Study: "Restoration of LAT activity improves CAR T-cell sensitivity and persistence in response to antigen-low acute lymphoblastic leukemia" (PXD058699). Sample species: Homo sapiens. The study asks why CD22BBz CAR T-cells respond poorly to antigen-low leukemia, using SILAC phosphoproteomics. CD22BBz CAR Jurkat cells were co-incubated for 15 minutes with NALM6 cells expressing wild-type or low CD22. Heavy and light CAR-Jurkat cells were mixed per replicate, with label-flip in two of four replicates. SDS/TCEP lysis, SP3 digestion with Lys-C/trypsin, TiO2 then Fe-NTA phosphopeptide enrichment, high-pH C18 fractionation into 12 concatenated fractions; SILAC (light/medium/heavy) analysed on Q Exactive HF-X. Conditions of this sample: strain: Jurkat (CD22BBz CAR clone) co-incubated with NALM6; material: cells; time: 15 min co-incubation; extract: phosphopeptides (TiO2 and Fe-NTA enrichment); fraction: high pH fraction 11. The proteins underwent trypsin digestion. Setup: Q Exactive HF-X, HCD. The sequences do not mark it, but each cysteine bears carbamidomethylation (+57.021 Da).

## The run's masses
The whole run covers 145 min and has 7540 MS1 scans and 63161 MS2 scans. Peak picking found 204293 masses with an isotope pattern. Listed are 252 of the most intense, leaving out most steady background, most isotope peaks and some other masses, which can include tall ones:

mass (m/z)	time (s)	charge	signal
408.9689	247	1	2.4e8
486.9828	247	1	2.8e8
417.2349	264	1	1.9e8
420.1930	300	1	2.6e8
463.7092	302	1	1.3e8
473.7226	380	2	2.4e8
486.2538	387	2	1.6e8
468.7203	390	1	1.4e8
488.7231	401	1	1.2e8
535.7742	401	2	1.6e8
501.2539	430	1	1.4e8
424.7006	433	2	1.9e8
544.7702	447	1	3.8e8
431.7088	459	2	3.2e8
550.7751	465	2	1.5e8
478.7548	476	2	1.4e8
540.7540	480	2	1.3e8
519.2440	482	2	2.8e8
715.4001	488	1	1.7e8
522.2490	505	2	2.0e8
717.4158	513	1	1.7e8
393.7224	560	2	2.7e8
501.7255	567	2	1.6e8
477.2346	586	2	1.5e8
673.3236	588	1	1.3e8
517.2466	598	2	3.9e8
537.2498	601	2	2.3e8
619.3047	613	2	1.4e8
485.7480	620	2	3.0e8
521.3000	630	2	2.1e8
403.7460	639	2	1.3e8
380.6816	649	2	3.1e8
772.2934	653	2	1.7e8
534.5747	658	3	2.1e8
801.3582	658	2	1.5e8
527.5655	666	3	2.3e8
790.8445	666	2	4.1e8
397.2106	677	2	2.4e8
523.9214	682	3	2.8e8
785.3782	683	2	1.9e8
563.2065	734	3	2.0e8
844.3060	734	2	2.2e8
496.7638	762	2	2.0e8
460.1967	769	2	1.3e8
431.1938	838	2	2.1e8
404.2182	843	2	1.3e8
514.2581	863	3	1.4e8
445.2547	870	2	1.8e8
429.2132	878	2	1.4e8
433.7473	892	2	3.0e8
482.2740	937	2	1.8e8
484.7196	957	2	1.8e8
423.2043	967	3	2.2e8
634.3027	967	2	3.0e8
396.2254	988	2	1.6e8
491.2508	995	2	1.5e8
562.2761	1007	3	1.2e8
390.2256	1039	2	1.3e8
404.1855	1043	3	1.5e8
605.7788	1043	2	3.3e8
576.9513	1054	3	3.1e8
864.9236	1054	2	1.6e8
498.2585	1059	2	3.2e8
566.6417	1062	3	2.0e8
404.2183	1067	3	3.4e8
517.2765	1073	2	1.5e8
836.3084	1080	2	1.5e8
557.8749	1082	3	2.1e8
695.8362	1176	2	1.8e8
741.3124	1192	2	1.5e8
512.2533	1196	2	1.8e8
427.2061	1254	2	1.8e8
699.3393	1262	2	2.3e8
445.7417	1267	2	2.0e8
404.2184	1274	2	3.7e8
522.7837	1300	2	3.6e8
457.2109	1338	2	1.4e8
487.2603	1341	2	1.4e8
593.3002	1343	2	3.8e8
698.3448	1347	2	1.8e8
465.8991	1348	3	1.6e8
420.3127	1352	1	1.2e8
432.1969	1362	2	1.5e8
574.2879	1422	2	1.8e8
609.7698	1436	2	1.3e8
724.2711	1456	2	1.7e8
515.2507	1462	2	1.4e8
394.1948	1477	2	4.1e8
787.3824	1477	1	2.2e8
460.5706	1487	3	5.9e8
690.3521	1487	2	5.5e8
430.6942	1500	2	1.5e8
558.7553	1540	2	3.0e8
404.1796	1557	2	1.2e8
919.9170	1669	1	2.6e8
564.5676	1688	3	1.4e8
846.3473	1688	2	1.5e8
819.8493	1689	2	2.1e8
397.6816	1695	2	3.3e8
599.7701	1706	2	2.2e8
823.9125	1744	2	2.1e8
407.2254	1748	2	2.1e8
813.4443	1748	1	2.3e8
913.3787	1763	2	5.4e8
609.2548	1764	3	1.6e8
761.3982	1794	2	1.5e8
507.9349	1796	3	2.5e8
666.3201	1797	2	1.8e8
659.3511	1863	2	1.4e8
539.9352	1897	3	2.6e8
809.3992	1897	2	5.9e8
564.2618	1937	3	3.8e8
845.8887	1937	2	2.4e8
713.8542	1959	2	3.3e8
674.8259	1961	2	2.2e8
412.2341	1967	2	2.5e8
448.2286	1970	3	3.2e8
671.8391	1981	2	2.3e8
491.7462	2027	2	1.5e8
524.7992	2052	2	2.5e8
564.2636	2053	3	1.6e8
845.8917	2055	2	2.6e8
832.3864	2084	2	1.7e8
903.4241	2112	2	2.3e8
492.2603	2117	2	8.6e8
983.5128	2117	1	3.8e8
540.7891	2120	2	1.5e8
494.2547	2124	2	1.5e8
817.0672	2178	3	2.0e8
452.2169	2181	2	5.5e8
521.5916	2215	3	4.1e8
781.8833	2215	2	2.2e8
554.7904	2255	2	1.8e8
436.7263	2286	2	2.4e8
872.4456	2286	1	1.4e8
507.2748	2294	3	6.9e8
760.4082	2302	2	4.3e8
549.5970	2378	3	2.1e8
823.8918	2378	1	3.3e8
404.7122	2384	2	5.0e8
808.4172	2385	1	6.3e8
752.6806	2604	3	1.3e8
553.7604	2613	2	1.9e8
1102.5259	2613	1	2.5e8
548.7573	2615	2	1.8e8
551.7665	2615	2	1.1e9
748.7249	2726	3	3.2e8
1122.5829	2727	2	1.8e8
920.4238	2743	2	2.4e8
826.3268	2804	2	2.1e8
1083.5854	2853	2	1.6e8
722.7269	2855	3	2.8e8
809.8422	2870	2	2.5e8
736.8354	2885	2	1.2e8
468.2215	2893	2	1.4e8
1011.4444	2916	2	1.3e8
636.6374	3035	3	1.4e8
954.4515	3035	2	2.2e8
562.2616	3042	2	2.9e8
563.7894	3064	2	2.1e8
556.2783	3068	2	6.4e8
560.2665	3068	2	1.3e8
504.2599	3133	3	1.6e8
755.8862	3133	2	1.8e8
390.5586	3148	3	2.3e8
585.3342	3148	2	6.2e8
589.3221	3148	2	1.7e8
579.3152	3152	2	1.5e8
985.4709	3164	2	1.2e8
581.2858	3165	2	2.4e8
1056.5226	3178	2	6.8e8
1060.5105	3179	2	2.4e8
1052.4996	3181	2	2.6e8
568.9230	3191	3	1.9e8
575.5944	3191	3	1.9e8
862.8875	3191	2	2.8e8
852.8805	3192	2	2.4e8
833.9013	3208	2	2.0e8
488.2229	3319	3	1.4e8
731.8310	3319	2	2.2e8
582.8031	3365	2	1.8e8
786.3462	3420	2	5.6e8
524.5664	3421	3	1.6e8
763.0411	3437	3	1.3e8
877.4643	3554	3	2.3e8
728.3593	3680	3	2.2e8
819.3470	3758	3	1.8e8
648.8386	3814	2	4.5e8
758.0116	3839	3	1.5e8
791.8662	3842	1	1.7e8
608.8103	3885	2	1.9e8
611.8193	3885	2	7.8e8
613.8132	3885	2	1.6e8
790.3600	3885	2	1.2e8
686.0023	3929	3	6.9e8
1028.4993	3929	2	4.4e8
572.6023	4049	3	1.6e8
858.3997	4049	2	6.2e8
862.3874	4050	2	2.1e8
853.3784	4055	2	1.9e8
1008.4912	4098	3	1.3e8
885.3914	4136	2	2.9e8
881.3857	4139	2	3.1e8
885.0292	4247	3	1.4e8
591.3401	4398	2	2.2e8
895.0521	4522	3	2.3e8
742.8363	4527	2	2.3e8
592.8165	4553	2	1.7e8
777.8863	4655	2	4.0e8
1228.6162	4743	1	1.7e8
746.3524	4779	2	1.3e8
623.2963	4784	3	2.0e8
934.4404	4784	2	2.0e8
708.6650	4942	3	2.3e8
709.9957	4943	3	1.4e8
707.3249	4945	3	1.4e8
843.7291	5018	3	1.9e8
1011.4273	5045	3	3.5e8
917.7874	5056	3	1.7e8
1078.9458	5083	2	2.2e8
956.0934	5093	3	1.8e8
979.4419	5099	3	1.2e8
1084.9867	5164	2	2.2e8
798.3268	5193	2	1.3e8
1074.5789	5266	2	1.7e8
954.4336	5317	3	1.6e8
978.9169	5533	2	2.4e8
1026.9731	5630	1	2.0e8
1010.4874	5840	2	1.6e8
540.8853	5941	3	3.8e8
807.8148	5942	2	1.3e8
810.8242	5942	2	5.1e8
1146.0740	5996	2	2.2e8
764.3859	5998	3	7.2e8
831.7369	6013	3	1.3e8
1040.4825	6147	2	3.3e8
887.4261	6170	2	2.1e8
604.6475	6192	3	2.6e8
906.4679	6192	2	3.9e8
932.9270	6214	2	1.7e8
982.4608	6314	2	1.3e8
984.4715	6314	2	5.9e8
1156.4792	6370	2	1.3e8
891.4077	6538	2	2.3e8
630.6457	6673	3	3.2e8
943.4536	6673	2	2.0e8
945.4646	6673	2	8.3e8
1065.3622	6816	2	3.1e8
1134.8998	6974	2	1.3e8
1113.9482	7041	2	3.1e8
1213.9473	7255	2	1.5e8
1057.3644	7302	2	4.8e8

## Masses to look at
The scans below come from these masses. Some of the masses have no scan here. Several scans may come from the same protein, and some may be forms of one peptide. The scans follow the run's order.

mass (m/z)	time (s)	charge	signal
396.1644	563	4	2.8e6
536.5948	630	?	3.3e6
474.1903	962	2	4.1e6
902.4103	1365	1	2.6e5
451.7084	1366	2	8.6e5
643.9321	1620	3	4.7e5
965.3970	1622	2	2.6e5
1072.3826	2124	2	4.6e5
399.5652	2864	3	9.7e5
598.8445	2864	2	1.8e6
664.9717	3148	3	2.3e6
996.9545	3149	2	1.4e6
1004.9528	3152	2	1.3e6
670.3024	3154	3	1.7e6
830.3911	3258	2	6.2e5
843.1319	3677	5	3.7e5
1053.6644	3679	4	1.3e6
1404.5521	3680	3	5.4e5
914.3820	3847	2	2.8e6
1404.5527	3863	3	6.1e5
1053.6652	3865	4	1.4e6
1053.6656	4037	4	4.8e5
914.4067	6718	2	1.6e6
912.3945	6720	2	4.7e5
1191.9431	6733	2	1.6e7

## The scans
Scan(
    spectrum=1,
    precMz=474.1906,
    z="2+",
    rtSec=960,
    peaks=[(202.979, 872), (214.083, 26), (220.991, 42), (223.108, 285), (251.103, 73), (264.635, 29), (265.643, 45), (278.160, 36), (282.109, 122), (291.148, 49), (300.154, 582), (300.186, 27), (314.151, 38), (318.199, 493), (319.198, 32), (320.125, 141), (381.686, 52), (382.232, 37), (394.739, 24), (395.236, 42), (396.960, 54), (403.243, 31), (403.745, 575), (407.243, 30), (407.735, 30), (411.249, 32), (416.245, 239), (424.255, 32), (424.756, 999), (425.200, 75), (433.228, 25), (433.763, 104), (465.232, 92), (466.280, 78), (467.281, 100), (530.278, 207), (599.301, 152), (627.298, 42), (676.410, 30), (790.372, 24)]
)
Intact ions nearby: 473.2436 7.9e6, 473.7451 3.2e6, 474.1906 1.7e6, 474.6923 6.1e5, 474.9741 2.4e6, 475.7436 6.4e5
Fragment ions:
ion	m/z
y2	318.199
y3	433.228
y4	530.278
y4++	265.643
b2	251.103
y2-H2O	300.186
y5-H3PO4	599.301
y5-H3PO4++	300.154
y6-H3PO4++	381.686
b3-H3PO4	320.125
a2	223.108
p-H3PO4++	425.200
Best hit: SYS[Phospho]PDHR[Label:13C(6)]
Confidence: secure, 99%
From: Elongin-A (ELOA, Q14241)

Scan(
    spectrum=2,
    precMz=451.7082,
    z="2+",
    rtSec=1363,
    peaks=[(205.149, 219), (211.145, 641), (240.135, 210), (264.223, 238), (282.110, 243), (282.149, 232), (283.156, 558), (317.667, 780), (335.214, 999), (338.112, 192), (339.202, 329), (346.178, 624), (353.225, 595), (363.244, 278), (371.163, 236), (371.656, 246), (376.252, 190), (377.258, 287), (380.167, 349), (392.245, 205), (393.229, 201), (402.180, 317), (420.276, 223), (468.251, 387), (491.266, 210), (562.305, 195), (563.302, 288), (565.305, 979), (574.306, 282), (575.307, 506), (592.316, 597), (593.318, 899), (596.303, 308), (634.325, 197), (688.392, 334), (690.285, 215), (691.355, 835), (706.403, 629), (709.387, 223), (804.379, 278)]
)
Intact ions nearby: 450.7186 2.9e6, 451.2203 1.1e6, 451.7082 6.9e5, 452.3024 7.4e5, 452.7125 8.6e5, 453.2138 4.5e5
Fragment ions:
ion	m/z
y3	353.225
y4	468.251
y5	565.305
y5++	283.156
b3	338.112
y3-H2O	335.214
y6-H3PO4	634.325
y6-H3PO4++	317.667
y7-H3PO4++	346.178
b3-H3PO4	240.135
Best hit: LGS[Phospho]PDATR[Label:13C(6)]
Confidence: secure, 99%
From: Regulator of G-protein signaling 14 (RGS14, O43566)

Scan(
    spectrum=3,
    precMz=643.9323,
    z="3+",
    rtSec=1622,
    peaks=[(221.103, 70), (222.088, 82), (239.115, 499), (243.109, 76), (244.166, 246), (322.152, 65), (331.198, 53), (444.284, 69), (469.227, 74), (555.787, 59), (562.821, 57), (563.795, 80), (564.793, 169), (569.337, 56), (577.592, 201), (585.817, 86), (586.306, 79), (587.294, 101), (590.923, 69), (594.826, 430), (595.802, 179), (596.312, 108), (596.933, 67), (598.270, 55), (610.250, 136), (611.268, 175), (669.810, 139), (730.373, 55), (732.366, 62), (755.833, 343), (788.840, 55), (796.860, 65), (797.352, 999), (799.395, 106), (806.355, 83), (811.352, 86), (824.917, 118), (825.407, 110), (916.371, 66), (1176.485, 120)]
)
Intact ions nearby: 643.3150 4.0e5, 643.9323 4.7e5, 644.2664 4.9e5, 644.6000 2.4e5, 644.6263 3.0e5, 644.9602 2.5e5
Fragment ions:
ion	m/z
y4	469.227
y5	598.270
y8	916.371
y10	1176.485
y11++	669.810
y13++	755.833
y15+++	610.250
b2	239.115
y14-H3PO4++	797.352
b2-H2O	221.103
b3-H3PO4	322.152
p-H3PO4+++	611.268
Best hit: THT[Phospho]GDR[Label:13C(6)]PYGCTECGAR[Label:13C(6)]
Confidence: probable, 90%
From: GDNF-inducible zinc finger protein 1 (GZF1, Q9H116)

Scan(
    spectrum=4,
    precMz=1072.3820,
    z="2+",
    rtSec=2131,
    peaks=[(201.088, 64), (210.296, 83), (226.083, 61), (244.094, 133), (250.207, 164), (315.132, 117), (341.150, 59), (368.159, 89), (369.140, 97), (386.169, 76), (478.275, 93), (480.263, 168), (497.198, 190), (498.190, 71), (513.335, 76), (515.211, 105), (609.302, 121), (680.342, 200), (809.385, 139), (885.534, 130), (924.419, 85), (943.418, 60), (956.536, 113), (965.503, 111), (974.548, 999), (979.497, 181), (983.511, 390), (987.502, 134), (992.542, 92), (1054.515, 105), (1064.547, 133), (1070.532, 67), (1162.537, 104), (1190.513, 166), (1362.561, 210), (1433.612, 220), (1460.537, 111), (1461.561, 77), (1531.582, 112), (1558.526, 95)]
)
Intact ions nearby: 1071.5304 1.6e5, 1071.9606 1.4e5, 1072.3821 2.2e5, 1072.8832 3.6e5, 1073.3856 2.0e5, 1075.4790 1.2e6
Fragment ions:
ion	m/z
y2	250.207
y4	480.263
y5	609.302
y6	680.342
y7	809.385
y8	924.419
y13	1558.526
b2	201.088
b4	386.169
b5	515.211
y13-H3PO4	1460.537
y14-H3PO4	1531.582
b4-H2O	368.159
b4-NH3	369.140
b5-H2O	497.198
b5-NH3	498.190
AGD internal	244.094
ANE internal	315.132
Best hit: EAANEAGDS[Phospho]S[Phospho]QDEAEDDVK[Label:2H(4)]
Confidence: secure, 99%
From: DNA-directed RNA polymerase III subunit RPC5 (POLR3E, Q9NVU0)

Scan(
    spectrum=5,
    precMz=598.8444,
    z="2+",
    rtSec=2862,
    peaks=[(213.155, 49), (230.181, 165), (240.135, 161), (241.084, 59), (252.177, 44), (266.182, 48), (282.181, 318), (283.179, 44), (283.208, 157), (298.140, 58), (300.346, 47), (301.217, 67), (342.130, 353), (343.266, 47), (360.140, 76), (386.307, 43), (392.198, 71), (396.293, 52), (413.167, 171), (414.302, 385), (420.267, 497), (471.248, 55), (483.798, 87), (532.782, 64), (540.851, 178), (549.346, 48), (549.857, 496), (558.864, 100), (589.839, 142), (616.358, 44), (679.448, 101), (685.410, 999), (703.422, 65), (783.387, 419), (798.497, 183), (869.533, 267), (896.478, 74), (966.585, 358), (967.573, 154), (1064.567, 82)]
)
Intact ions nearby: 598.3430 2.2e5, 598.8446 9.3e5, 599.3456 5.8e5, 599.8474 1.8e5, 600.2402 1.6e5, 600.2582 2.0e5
Fragment ions:
ion	m/z
y2	252.177
y4	420.267
y7	783.387
y7++	392.198
y8	896.478
y10	1064.567
y10++	532.782
b2	230.181
b3	301.217
b4	414.302
y7-H3PO4	685.410
y8-H3PO4	798.497
y9-H3PO4	869.533
y10-H3PO4	966.585
y10-H3PO4++	483.798
b2-NH3	213.155
b3-H2O	283.208
b4-H2O	396.293
b7-H3PO4	679.448
a4	386.307
p-H3PO4++	549.857
p-H2O++	589.839
PAA internal	240.135
PAL internal	282.181
Best hit: K[Label:2H(4)]PALPVS[Phospho]PAAR[Label:13C(6)]
Confidence: secure, 99%
From: Kanadaptin (SLC4A1AP, Q9BWU0)

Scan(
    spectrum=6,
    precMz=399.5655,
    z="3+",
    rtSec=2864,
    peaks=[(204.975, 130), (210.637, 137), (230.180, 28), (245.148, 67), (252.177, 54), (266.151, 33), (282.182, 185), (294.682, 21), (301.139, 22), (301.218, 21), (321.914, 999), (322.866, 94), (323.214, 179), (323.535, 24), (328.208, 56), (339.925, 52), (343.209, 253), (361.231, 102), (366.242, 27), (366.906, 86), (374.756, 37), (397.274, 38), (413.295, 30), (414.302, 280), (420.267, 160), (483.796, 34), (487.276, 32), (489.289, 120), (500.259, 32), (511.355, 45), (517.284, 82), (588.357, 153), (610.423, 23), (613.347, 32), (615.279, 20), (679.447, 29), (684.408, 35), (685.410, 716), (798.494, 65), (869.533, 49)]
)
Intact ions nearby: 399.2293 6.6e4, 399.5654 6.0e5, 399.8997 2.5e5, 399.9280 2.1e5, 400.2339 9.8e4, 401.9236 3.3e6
The same neutral mass as scan 5, at another charge and at about the same time. Shared peaks include that scan's b2, b3, b4, y2 and y4.
Fragment ions:
ion	m/z
y2	252.177
y3	323.214
y4	420.267
y4++	210.637
b2	230.180
b3	301.218
b4	414.302
b5	511.355
b6	610.423
y5-H3PO4	489.289
y5-H3PO4++	245.148
y6-H3PO4	588.357
y6-H3PO4++	294.682
y7-H3PO4	685.410
y7-H3PO4++	343.209
y8-H3PO4	798.494
y9-H3PO4	869.533
y10-H3PO4++	483.796
b4-NH3	397.274
b7-H3PO4	679.447
p-H3PO4+++	366.906
PAL internal	282.182
Best hit: K[Label:2H(4)]PALPVS[Phospho]PAAR[Label:13C(6)]
Confidence: secure, 99%
From: Kanadaptin (SLC4A1AP, Q9BWU0)

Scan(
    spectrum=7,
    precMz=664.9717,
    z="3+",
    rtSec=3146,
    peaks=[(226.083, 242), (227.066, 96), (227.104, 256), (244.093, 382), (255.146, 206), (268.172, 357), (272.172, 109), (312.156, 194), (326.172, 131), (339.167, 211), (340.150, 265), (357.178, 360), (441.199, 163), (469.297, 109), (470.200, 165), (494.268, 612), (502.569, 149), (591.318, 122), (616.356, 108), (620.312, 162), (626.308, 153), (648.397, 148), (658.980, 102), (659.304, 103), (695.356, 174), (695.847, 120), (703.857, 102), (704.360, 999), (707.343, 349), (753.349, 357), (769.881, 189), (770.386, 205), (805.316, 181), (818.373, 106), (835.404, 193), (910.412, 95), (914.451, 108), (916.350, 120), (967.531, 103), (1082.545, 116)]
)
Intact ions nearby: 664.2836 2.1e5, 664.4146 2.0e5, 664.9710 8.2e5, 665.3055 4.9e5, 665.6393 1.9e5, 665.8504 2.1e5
Fragment ions:
ion	m/z
y2	268.172
y4	494.268
y7	805.316
y13++	753.349
b2	244.093
b3	357.178
y6-H3PO4	620.312
y7-H3PO4	707.343
y8-H3PO4	835.404
y8-NH3	916.350
y9-H3PO4	967.531
y10-H3PO4	1082.545
y11-H3PO4++	591.318
y13-H3PO4++	704.360
y14-H3PO4++	769.881
b2-H2O	226.083
b2-NH3	227.066
b3-H2O	339.167
b3-NH3	340.150
PE internal	227.104
PEV internal	326.172
PEVD internal	441.199
y14-H3PO4++ isotope	770.386
Best hit: QDIMPEVDK[Label:2H(4)]QSGS[Phospho]PESR[Label:13C(6)]
Confidence: secure, 98%
From: Nuclear receptor coactivator 7 (NCOA7, Q8NI08)

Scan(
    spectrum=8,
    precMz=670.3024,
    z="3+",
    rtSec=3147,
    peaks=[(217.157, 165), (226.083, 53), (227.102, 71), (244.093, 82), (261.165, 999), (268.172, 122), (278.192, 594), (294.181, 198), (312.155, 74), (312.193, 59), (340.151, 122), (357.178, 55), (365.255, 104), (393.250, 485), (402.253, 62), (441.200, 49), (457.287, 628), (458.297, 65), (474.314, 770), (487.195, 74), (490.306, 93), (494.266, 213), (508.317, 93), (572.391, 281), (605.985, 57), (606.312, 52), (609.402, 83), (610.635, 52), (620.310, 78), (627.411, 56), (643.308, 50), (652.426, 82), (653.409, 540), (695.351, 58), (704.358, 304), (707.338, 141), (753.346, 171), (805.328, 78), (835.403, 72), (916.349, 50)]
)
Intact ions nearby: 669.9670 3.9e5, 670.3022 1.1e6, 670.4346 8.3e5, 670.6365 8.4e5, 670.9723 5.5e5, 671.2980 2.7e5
Against scan 7, the neutral mass is about 15.99 Da heavier. Shared peaks include scan 7's b2, b3, y2, y4, y7 and y13++.
Fragment ions:
ion	m/z
y2	268.172
y4	494.266
y7	805.328
y13++	753.346
b2	244.093
b3	357.178
y6-H3PO4	620.310
y7-H3PO4	707.338
y8-H3PO4	835.403
y8-NH3	916.349
y13-H3PO4++	704.358
b2-H2O	226.083
b3-NH3	340.151
b4-NH3	487.195
PEVD internal	441.200
Best hit: QDIM[Oxidation]PEVDK[Label:2H(4)]QSGS[Phospho]PESR[Label:13C(6)]
Confidence: probable, 95%
From: Nuclear receptor coactivator 7 (NCOA7, Q8NI08)

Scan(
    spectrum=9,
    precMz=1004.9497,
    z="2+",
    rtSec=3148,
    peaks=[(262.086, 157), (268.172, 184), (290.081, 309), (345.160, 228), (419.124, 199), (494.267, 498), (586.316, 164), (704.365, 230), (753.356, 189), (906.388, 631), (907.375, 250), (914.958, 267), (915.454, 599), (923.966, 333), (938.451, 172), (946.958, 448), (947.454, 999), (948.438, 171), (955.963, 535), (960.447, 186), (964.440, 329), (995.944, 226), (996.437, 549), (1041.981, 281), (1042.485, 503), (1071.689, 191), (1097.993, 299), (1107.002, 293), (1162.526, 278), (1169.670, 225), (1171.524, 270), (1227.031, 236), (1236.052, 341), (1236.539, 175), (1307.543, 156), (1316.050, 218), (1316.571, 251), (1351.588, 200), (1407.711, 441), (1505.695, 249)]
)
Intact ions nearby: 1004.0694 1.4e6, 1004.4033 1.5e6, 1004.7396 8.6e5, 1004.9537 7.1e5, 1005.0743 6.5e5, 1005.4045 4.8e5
Fragment ions:
ion	m/z
y2	268.172
y4	494.267
y13	1505.695
y13++	753.356
y10-H2O	1162.526
y13-H3PO4	1407.711
y13-H3PO4++	704.365
b16-NH3++	906.388
p-H3PO4++	955.963
p-H2O++	995.944
p-NH3++	996.437
Best hit: QDIM[Oxidation]PEVDK[Label:2H(4)]QSGS[Phospho]PESR[Label:13C(6)]
Confidence: outside chance, 35%
Close rivals: QDIM[Oxidation]PEVDK[Label:2H(4)]QS[Phospho]GSPESR[Label:13C(6)] (outside chance, 5%); other (uncertain, 60%)
Localization is not certain.
From: Nuclear receptor coactivator 7 (NCOA7, Q8NI08), if the peptide is right

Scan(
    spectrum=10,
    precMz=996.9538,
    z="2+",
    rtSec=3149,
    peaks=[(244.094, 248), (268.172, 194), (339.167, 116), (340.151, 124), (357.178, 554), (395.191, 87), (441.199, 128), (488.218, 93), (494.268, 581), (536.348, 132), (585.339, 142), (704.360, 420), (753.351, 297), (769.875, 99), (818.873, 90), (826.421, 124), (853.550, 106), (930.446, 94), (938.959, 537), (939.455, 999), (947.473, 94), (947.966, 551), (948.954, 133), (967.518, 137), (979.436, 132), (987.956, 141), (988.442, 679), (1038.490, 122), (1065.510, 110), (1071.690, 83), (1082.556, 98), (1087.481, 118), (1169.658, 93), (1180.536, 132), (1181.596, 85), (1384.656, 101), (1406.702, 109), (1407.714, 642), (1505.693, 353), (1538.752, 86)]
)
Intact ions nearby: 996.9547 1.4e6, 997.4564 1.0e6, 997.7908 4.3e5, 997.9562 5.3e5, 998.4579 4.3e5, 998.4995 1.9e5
Same neutral mass as scan 7, at another charge and at about the same time. The peaks in common include that scan's b2, b3, y2, y4 and y13++.
Fragment ions:
ion	m/z
y2	268.172
y4	494.268
y9	1065.510
y10	1180.536
y13	1505.693
y13++	753.351
y14++	818.873
b2	244.094
b3	357.178
b4	488.218
y9-H3PO4	967.518
y10-H3PO4	1082.556
y13-H3PO4	1407.714
y13-H3PO4++	704.360
y14-H3PO4	1538.752
y14-H3PO4++	769.875
y15-H3PO4++	826.421
b3-H2O	339.167
b3-NH3	340.151
p-H3PO4++	947.966
p-H2O++	987.956
p-NH3++	988.442
PEVD internal	441.199
Best hit: QDIMPEVDK[Label:2H(4)]QSGS[Phospho]PESR[Label:13C(6)]
Confidence: probable, 85%
Close rivals: QDIMPEVDK[Label:2H(4)]QS[Phospho]GSPESR[Label:13C(6)] (outside chance, 10%)
Localization is not certain.
From: Nuclear receptor coactivator 7 (NCOA7, Q8NI08)

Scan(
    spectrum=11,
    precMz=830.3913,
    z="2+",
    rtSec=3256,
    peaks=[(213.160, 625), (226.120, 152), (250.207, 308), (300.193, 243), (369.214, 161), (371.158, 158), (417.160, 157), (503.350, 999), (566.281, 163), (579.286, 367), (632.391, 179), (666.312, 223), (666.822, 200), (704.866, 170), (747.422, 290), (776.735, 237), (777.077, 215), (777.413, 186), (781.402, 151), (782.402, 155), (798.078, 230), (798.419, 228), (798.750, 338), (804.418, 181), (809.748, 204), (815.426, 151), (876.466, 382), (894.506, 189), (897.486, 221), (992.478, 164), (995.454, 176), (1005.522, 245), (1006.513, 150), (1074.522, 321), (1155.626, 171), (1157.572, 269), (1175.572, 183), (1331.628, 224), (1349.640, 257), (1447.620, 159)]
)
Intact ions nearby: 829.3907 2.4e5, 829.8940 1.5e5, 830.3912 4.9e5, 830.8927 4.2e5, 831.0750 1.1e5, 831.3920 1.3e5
Fragment ions:
ion	m/z
y2	250.207
y5	503.350
y6	632.391
y7	747.422
y8	876.466
y13	1447.620
b2	213.160
b3	300.193
y10-H3PO4	1074.522
y11-H3PO4	1175.572
y13-H3PO4	1349.640
b4-H2O	369.214
p-H3PO4++	781.402
Best hit: VLSSTS[Phospho]EEDEPGVVK[Label:2H(4)]
Confidence: favoured, 80%
Close rivals: VLSST[Phospho]SEEDEPGVVK[Label:2H(4)] (outside chance, 10%)
Localization is not certain.
From: Nuclear receptor coactivator 7 (NCOA7, Q8NI08)

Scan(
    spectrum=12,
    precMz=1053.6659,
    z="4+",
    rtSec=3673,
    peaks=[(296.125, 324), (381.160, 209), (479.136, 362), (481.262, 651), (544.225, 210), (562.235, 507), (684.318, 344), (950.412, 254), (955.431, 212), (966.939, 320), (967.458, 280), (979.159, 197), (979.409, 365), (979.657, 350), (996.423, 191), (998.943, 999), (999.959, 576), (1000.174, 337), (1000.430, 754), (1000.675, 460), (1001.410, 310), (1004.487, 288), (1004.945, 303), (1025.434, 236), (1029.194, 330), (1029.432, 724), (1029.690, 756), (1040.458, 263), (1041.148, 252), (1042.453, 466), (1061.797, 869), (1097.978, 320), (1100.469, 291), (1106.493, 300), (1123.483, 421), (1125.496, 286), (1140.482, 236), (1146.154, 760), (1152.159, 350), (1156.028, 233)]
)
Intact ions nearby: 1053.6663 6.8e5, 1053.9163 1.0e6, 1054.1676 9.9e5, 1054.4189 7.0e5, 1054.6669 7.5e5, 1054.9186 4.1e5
Fragment ions:
ion	m/z
y3	481.262
y10++	684.318
y15++	950.412
y16++	998.943
y17++	1042.453
y18++	1106.493
y19++	1156.028
y26+++	1029.432
y27+++	1061.797
y33++++	979.159
y16-CH4SO++	966.939
y18-NH3++	1097.978
b4-H2O	479.136
b5-H3PO4	562.235
y33++++ isotope	979.409
y33++++ 2nd isotope	979.657
Best hit: MS[Phospho]PTYSS[Phospho]DPESSDYGHVQSPPSCTSPHQM[Oxidation]YVDHYR[Label:13C(6)]
Confidence: outside chance, 20%
Close rivals: MS[Phospho]PTYSSDPESS[Phospho]DYGHVQSPPSCTSPHQM[Oxidation]YVDHYR[Label:13C(6)] (outside chance, 20%); MS[Phospho]PTYSSDPES[Phospho]SDYGHVQSPPSCTSPHQM[Oxidation]YVDHYR[Label:13C(6)] (outside chance, 15%); MS[Phospho]PTYS[Phospho]SDPESSDYGHVQSPPSCTSPHQM[Oxidation]YVDHYR[Label:13C(6)] (outside chance, 10%); other (outside chance, 35%)
Localization is not certain.
From: Elongin-A (ELOA, Q14241), if the peptide is right

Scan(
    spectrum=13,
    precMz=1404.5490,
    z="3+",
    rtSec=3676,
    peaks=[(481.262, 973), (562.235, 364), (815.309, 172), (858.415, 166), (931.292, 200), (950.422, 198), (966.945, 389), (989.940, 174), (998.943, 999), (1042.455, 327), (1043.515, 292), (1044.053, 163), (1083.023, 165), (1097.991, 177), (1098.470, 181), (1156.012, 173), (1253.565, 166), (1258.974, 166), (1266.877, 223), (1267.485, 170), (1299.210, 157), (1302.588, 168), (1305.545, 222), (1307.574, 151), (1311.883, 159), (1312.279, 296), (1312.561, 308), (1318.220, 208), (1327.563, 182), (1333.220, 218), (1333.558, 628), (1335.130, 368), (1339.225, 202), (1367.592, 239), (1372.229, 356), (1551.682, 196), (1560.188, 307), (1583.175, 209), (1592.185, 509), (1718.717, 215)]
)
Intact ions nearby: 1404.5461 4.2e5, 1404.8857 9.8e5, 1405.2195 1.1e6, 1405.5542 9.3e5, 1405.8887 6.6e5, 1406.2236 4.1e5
Fragment ions:
ion	m/z
y3	481.262
y6	858.415
y15++	950.422
y16++	998.943
y17++	1042.455
y19++	1156.012
y27++	1592.185
y9-NH3	1253.565
y16-CH4SO++	966.945
y16-H2O++	989.940
y27-CH4SO++	1560.188
y27-H2O++	1583.175
b5-H3PO4	562.235
b8-H3PO4	931.292
Best hit: MS[Phospho]PTYS[Phospho]SDPESSDYGHVQSPPSCTSPHQM[Oxidation]YVDHYR[Label:13C(6)]
Confidence: outside chance, 20%
Close rivals: MS[Phospho]PTYSS[Phospho]DPESSDYGHVQSPPSCTSPHQM[Oxidation]YVDHYR[Label:13C(6)] (outside chance, 15%); other (favoured, 65%)
Localization is not certain.
From: Elongin-A (ELOA, Q14241), if the peptide is right

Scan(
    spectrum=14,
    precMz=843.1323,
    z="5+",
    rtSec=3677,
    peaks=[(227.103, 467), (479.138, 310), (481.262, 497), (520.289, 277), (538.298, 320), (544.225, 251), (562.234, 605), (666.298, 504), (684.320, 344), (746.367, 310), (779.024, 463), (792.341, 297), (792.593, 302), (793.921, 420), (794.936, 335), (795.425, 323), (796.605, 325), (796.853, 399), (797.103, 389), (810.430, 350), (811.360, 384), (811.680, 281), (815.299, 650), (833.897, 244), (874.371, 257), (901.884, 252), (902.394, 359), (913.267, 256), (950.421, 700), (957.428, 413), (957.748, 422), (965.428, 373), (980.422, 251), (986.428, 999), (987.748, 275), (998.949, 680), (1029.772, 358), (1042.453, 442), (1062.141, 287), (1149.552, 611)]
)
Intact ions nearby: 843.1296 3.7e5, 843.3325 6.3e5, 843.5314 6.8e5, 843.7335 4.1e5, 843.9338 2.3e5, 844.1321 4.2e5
Fragment ions:
ion	m/z
y3	481.262
y10++	684.320
y14++	901.884
y15++	950.421
y16++	998.949
y16+++	666.298
y17++	1042.453
y24+++	957.428
y25+++	986.428
b4-H2O	479.138
b5-H3PO4	562.234
Best hit: MS[Phospho]PTYSS[Phospho]DPESSDYGHVQSPPSCTSPHQM[Oxidation]YVDHYR[Label:13C(6)]
Confidence: outside chance, 20%
Close rivals: MS[Phospho]PTYSSDPESS[Phospho]DYGHVQSPPSCTSPHQM[Oxidation]YVDHYR[Label:13C(6)] (outside chance, 15%); MS[Phospho]PTYSSDPES[Phospho]SDYGHVQSPPSCTSPHQM[Oxidation]YVDHYR[Label:13C(6)] (outside chance, 15%); MS[Phospho]PTYS[Phospho]SDPESSDYGHVQSPPSCTSPHQM[Oxidation]YVDHYR[Label:13C(6)] (outside chance, 5%); other (uncertain, 45%)
Localization is not certain.
From: Elongin-A (ELOA, Q14241), if the peptide is right

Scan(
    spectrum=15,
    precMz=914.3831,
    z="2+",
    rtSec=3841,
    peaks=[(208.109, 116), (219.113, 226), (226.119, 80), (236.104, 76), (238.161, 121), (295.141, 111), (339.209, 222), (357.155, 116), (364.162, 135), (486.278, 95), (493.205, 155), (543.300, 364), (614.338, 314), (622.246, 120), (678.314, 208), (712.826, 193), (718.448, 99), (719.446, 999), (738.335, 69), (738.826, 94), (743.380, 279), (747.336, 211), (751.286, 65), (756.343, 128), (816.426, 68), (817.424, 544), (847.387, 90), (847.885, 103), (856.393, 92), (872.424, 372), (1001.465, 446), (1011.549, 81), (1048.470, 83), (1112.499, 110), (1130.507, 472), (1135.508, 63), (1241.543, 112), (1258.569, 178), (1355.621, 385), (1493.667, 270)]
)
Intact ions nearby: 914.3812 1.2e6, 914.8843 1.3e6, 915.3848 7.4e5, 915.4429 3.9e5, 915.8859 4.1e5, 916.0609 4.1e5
Fragment ions:
ion	m/z
y2	238.161
y3	339.209
y4	486.278
y5	543.300
y6	614.338
y7	743.380
y8	872.424
y9	1001.465
y10	1130.507
y11	1258.569
y12	1355.621
y12++	678.314
b2	219.113
y10-H2O	1112.499
y11-NH3	1241.543
y13-H3PO4++	712.826
y14-H3PO4++	756.343
PQ internal	226.119
Best hit: AFSS[Phospho]PQEEEEAGFTGR[Label:13C(6)]
Confidence: secure, 98%
From: Elongin-A (ELOA, Q14241)

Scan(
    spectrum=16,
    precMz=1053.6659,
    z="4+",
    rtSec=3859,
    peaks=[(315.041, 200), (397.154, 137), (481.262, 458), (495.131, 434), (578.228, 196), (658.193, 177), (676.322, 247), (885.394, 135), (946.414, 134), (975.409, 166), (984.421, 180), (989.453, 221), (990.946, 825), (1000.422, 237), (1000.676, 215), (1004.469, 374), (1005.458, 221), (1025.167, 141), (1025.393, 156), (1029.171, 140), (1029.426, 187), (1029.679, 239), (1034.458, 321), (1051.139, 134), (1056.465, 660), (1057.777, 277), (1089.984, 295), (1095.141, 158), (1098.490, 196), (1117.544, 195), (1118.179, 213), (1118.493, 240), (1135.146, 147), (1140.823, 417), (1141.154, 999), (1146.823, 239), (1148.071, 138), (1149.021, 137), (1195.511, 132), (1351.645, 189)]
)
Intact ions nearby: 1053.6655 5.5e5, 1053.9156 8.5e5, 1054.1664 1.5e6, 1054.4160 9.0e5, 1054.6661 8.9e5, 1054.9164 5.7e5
Fragment ions:
ion	m/z
y3	481.262
y7	989.453
y10	1351.645
y10++	676.322
y16++	990.946
y17++	1034.458
y18++	1098.490
y27+++	1056.465
b2	315.041
y18-NH3++	1089.984
b4-H2O	495.131
b5-H3PO4	578.228
b5-H2O	658.193
p-H3PO4++++	1029.171
p-H3PO4++++ isotope	1029.426
p-H3PO4++++ 2nd isotope	1029.679
Best hit: M[Oxidation]S[Phospho]PTYSS[Phospho]DPESSDYGHVQSPPSCTSPHQMYVDHYR[Label:13C(6)]
Confidence: outside chance, 20%
Close rivals: M[Oxidation]S[Phospho]PTYSSDPESS[Phospho]DYGHVQSPPSCTSPHQMYVDHYR[Label:13C(6)] (outside chance, 20%); M[Oxidation]S[Phospho]PTYSSDPES[Phospho]SDYGHVQSPPSCTSPHQMYVDHYR[Label:13C(6)] (outside chance, 20%); M[Oxidation]S[Phospho]PTYS[Phospho]SDPESSDYGHVQSPPSCTSPHQMYVDHYR[Label:13C(6)] (outside chance, 10%); other (outside chance, 30%)
Localization is not certain.
From: Elongin-A (ELOA, Q14241), if the peptide is right

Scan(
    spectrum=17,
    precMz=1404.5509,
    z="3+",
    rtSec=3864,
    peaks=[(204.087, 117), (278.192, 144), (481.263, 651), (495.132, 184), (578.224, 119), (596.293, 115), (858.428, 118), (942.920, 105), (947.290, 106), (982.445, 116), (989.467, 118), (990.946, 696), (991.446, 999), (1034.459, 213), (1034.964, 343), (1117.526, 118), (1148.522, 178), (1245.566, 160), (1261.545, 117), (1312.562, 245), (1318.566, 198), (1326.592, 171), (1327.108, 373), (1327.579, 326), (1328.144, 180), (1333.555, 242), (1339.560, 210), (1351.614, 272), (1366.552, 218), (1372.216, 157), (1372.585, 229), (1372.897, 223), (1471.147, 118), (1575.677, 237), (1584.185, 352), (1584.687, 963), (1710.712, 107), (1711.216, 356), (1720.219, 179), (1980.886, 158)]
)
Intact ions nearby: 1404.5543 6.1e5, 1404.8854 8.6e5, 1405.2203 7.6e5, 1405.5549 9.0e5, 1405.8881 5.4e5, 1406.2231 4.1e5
Fragment ions:
ion	m/z
y3	481.263
y4	596.293
y6	858.428
y7	989.467
y8	1117.526
y10	1351.614
y16	1980.886
y16++	990.946
y17++	1034.459
y22++	1326.592
y25++	1471.147
y27++	1584.185
y16-NH3++	982.445
y27-NH3++	1575.677
b4-H2O	495.132
b5-H3PO4	578.224
b8-H3PO4	947.290
y16++ isotope	991.446
y17++ isotope	1034.964
y27++ isotope	1584.687
Best hit: M[Oxidation]S[Phospho]PTYS[Phospho]SDPESSDYGHVQSPPSCTSPHQMYVDHYR[Label:13C(6)]
Confidence: outside chance, 35%
Close rivals: M[Oxidation]S[Phospho]PTYSS[Phospho]DPESSDYGHVQSPPSCTSPHQMYVDHYR[Label:13C(6)] (outside chance, 30%); M[Oxidation]S[Phospho]PT[Phospho]YSSDPESSDYGHVQSPPSCTSPHQMYVDHYR[Label:13C(6)] (outside chance, 10%); other (outside chance, 25%)
Localization is not certain.
From: Elongin-A (ELOA, Q14241), if the peptide is right

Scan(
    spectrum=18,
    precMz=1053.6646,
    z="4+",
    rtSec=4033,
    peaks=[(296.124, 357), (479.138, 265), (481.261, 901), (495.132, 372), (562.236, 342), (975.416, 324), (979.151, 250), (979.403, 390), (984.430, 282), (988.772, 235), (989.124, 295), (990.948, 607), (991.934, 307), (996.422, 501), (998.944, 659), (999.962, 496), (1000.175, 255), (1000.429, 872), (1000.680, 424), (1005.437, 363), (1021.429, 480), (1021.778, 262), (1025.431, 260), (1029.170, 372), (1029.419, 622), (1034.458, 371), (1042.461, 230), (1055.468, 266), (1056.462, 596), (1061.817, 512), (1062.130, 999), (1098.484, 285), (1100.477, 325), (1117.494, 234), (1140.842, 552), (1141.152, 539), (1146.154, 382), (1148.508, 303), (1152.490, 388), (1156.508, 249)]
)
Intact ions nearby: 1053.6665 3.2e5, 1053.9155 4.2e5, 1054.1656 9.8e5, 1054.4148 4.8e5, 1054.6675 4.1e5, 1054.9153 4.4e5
Fragment ions:
ion	m/z
y3	481.261
y7	1005.437
y16++	998.944
y17++	1042.461
y33++++	979.151
b4-H2O	479.138
b5-H3PO4	562.236
p-H3PO4++++	1029.170
y33++++ isotope	979.403
p-H3PO4++++ isotope	1029.419
Best hit: MS[Phospho]PTYSS[Phospho]DPESSDYGHVQSPPSCTSPHQM[Oxidation]YVDHYR[Label:13C(6)]
Confidence: outside chance, 10%
Close rivals: MS[Phospho]PTYSSDPESS[Phospho]DYGHVQSPPSCTSPHQM[Oxidation]YVDHYR[Label:13C(6)] (outside chance, 10%); MS[Phospho]PTYSSDPES[Phospho]SDYGHVQSPPSCTSPHQM[Oxidation]YVDHYR[Label:13C(6)] (outside chance, 10%); MS[Phospho]PTYS[Phospho]SDPESSDYGHVQSPPSCTSPHQM[Oxidation]YVDHYR[Label:13C(6)] (outside chance, 5%); other (favoured, 65%)
Localization is not certain.
From: Elongin-A (ELOA, Q14241), if the peptide is right

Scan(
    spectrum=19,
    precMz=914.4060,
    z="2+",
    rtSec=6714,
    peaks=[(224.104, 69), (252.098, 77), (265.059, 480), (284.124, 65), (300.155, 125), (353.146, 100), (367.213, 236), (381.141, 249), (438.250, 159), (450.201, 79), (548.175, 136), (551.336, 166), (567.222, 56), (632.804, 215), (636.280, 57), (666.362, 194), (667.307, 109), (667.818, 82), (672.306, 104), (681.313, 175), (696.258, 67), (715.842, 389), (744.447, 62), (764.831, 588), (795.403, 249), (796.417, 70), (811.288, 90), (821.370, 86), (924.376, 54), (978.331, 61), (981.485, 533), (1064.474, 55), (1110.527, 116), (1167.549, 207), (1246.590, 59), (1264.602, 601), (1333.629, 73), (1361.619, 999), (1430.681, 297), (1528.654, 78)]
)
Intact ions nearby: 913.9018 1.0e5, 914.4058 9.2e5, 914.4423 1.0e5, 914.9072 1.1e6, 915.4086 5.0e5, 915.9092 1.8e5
Fragment ions:
ion	m/z
y3	367.213
y4	438.250
y5	551.336
y6	666.362
y7	795.403
y8	981.485
y9	1110.527
y10	1167.549
y11	1264.602
y11++	632.804
y13	1528.654
y13++	764.831
y14++	821.370
b3	300.155
y11-H2O	1246.590
y12-H3PO4	1333.629
y13-H3PO4	1430.681
y13-H3PO4++	715.842
b10-H3PO4	1064.474
PS[Phospho] internal	265.059
PGE internal	284.124
PS[Phospho]PGE internal	548.175
Best hit: DALPS[Phospho]PGEWEDLASEK[Label:2H(4)]
Confidence: secure, 99%
From: a variant or close relative of Nuclear receptor coactivator 7 (NCOA7, Q8NI08)

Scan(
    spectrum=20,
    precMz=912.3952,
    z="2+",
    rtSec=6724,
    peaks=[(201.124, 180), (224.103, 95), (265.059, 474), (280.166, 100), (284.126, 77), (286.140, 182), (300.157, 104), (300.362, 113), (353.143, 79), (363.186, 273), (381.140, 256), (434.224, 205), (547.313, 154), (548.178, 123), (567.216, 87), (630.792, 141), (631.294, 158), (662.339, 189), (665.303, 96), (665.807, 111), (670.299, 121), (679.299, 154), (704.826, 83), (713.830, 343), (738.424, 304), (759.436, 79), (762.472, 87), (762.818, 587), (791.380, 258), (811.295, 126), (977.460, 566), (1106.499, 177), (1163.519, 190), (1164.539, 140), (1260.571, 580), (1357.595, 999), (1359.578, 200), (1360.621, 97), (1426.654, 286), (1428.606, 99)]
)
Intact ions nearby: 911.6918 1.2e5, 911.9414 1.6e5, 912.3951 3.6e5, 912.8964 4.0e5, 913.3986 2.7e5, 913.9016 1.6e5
Against scan 19, this peptide measures about 4.02 Da lighter. The peaks in common include scan 19's b3. Shifted by that mass: scan 19's y3 to 363.186, y4 to 434.224, y5 to 547.313, y6 to 662.339, y7 to 791.380.
Fragment ions:
ion	m/z
y3	363.186
y4	434.224
y5	547.313
y6	662.339
y7	791.380
y8	977.460
y9	1106.499
y10	1163.519
y11	1260.571
y11++	630.792
y13++	762.818
b3	300.157
y12-H3PO4++	665.303
y13-H3PO4	1426.654
y13-H3PO4++	713.830
PS[Phospho] internal	265.059
PGE internal	284.126
PS[Phospho]PGE internal	548.178
y11++ isotope	631.294
y12-H3PO4++ isotope	665.807
Best hit: DALPS[Phospho]PGEWEDLASEK
Confidence: secure, 99%
From: a variant or close relative of Nuclear receptor coactivator 7 (NCOA7, Q8NI08)

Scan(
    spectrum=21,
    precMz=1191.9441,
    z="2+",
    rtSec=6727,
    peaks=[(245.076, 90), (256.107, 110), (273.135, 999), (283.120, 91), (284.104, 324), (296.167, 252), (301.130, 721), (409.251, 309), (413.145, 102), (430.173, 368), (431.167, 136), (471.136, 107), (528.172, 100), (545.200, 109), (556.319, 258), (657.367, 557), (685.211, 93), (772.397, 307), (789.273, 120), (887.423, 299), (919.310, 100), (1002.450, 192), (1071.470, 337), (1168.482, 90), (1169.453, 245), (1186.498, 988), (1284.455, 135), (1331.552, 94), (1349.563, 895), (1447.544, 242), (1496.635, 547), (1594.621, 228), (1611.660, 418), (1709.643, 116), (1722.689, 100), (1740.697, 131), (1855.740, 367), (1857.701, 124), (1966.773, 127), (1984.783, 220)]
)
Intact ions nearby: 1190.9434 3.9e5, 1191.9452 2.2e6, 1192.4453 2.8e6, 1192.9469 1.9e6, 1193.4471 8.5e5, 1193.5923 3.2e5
Fragment ions:
ion	m/z
y2	296.167
y3	409.251
y4	556.319
y5	657.367
y6	772.397
y7	887.423
y8	1002.450
y9	1169.453
y11	1447.544
y12	1594.621
y13	1709.643
b2	301.130
b3	430.173
b4	545.200
b6	789.273
y9-H3PO4	1071.470
y10-H3PO4	1186.498
y11-H3PO4	1349.563
y12-H3PO4	1496.635
y13-H3PO4	1611.660
y14-H3PO4	1740.697
y15-H3PO4	1855.740
y16-H3PO4	1984.783
b2-H2O	283.120
b2-NH3	284.104
b3-NH3	413.145
b4-NH3	528.172
b7-NH3	919.310
a2	273.135
ED internal	245.076
Best hit: NWEDEDFYDS[Phospho]DDDTFLDR[Label:13C(6)]
Confidence: secure, 99%
From: Kanadaptin (SLC4A1AP, Q9BWU0)

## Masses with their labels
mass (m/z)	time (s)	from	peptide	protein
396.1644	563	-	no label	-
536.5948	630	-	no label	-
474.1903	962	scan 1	SYS[Phospho]PDHR[Label:13C(6)]	ELOA
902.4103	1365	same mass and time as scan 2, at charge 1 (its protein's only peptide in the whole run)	LGS[Phospho]PDATR[Label:13C(6)]	RGS14 (rests on one peptide)
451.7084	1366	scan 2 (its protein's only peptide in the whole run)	LGS[Phospho]PDATR[Label:13C(6)]	RGS14 (rests on one peptide)
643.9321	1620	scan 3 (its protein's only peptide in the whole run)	THT[Phospho]GDR[Label:13C(6)]PYGCTECGAR[Label:13C(6)]	GZF1 (rests on one peptide)
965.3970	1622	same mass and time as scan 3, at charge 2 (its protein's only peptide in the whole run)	THT[Phospho]GDR[Label:13C(6)]PYGCTECGAR[Label:13C(6)]	GZF1 (rests on one peptide)
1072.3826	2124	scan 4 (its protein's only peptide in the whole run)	EAANEAGDS[Phospho]S[Phospho]QDEAEDDVK[Label:2H(4)]	POLR3E (rests on one peptide)
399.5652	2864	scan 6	K[Label:2H(4)]PALPVS[Phospho]PAAR[Label:13C(6)]	SLC4A1AP
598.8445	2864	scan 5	K[Label:2H(4)]PALPVS[Phospho]PAAR[Label:13C(6)]	SLC4A1AP
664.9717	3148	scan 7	QDIMPEVDK[Label:2H(4)]QSGS[Phospho]PESR[Label:13C(6)]	NCOA7
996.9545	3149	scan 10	QDIMPEVDK[Label:2H(4)]QSGS[Phospho]PESR[Label:13C(6)] (site uncertain)	NCOA7
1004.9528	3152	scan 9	QDIM[Oxidation]PEVDK[Label:2H(4)]QSGS[Phospho]PESR[Label:13C(6)] (only a guess)	NCOA7, if the peptide is right
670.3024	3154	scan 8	QDIM[Oxidation]PEVDK[Label:2H(4)]QSGS[Phospho]PESR[Label:13C(6)]	NCOA7
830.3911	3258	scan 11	VLSSTS[Phospho]EEDEPGVVK[Label:2H(4)] (site uncertain)	NCOA7
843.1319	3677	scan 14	MS[Phospho]PTYSS[Phospho]DPESSDYGHVQSPPSCTSPHQM[Oxidation]YVDHYR[Label:13C(6)] (only a guess)	ELOA, if the peptide is right
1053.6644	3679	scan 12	MS[Phospho]PTYSS[Phospho]DPESSDYGHVQSPPSCTSPHQM[Oxidation]YVDHYR[Label:13C(6)] (only a guess)	ELOA, if the peptide is right
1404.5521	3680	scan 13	MS[Phospho]PTYS[Phospho]SDPESSDYGHVQSPPSCTSPHQM[Oxidation]YVDHYR[Label:13C(6)] (only a guess)	ELOA, if the peptide is right
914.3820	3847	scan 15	AFSS[Phospho]PQEEEEAGFTGR[Label:13C(6)]	ELOA
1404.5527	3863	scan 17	M[Oxidation]S[Phospho]PTYS[Phospho]SDPESSDYGHVQSPPSCTSPHQMYVDHYR[Label:13C(6)] (only a guess)	ELOA, if the peptide is right
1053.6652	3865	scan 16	M[Oxidation]S[Phospho]PTYSS[Phospho]DPESSDYGHVQSPPSCTSPHQMYVDHYR[Label:13C(6)] (only a guess)	ELOA, if the peptide is right
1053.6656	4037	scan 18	MS[Phospho]PTYSS[Phospho]DPESSDYGHVQSPPSCTSPHQM[Oxidation]YVDHYR[Label:13C(6)] (only a guess)	ELOA, if the peptide is right
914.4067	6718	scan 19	DALPS[Phospho]PGEWEDLASEK[Label:2H(4)]	a variant or close relative of NCOA7
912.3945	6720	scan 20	DALPS[Phospho]PGEWEDLASEK	a variant or close relative of NCOA7
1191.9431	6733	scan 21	NWEDEDFYDS[Phospho]DDDTFLDR[Label:13C(6)]	SLC4A1AP

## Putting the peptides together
- Scans 1 and 15: 2 peptides of Elongin-A (ELOA, Q14241). These scans cover residues 123-129 and 513-528 of its 772 residues. Scans 12, 13, 14, 16, 17 and 18 may belong here too.
- Scans 5, 6 and 21: 2 peptides of Kanadaptin (SLC4A1AP, Q9BWU0). These scans cover residues 22-32 and 403-420 of its 742 residues.
- Scans 7, 8, 10, 11, 19 and 20: 3 peptides of Nuclear receptor coactivator 7 (NCOA7, Q8NI08) or of its close relatives. Scan 9 may belong here too.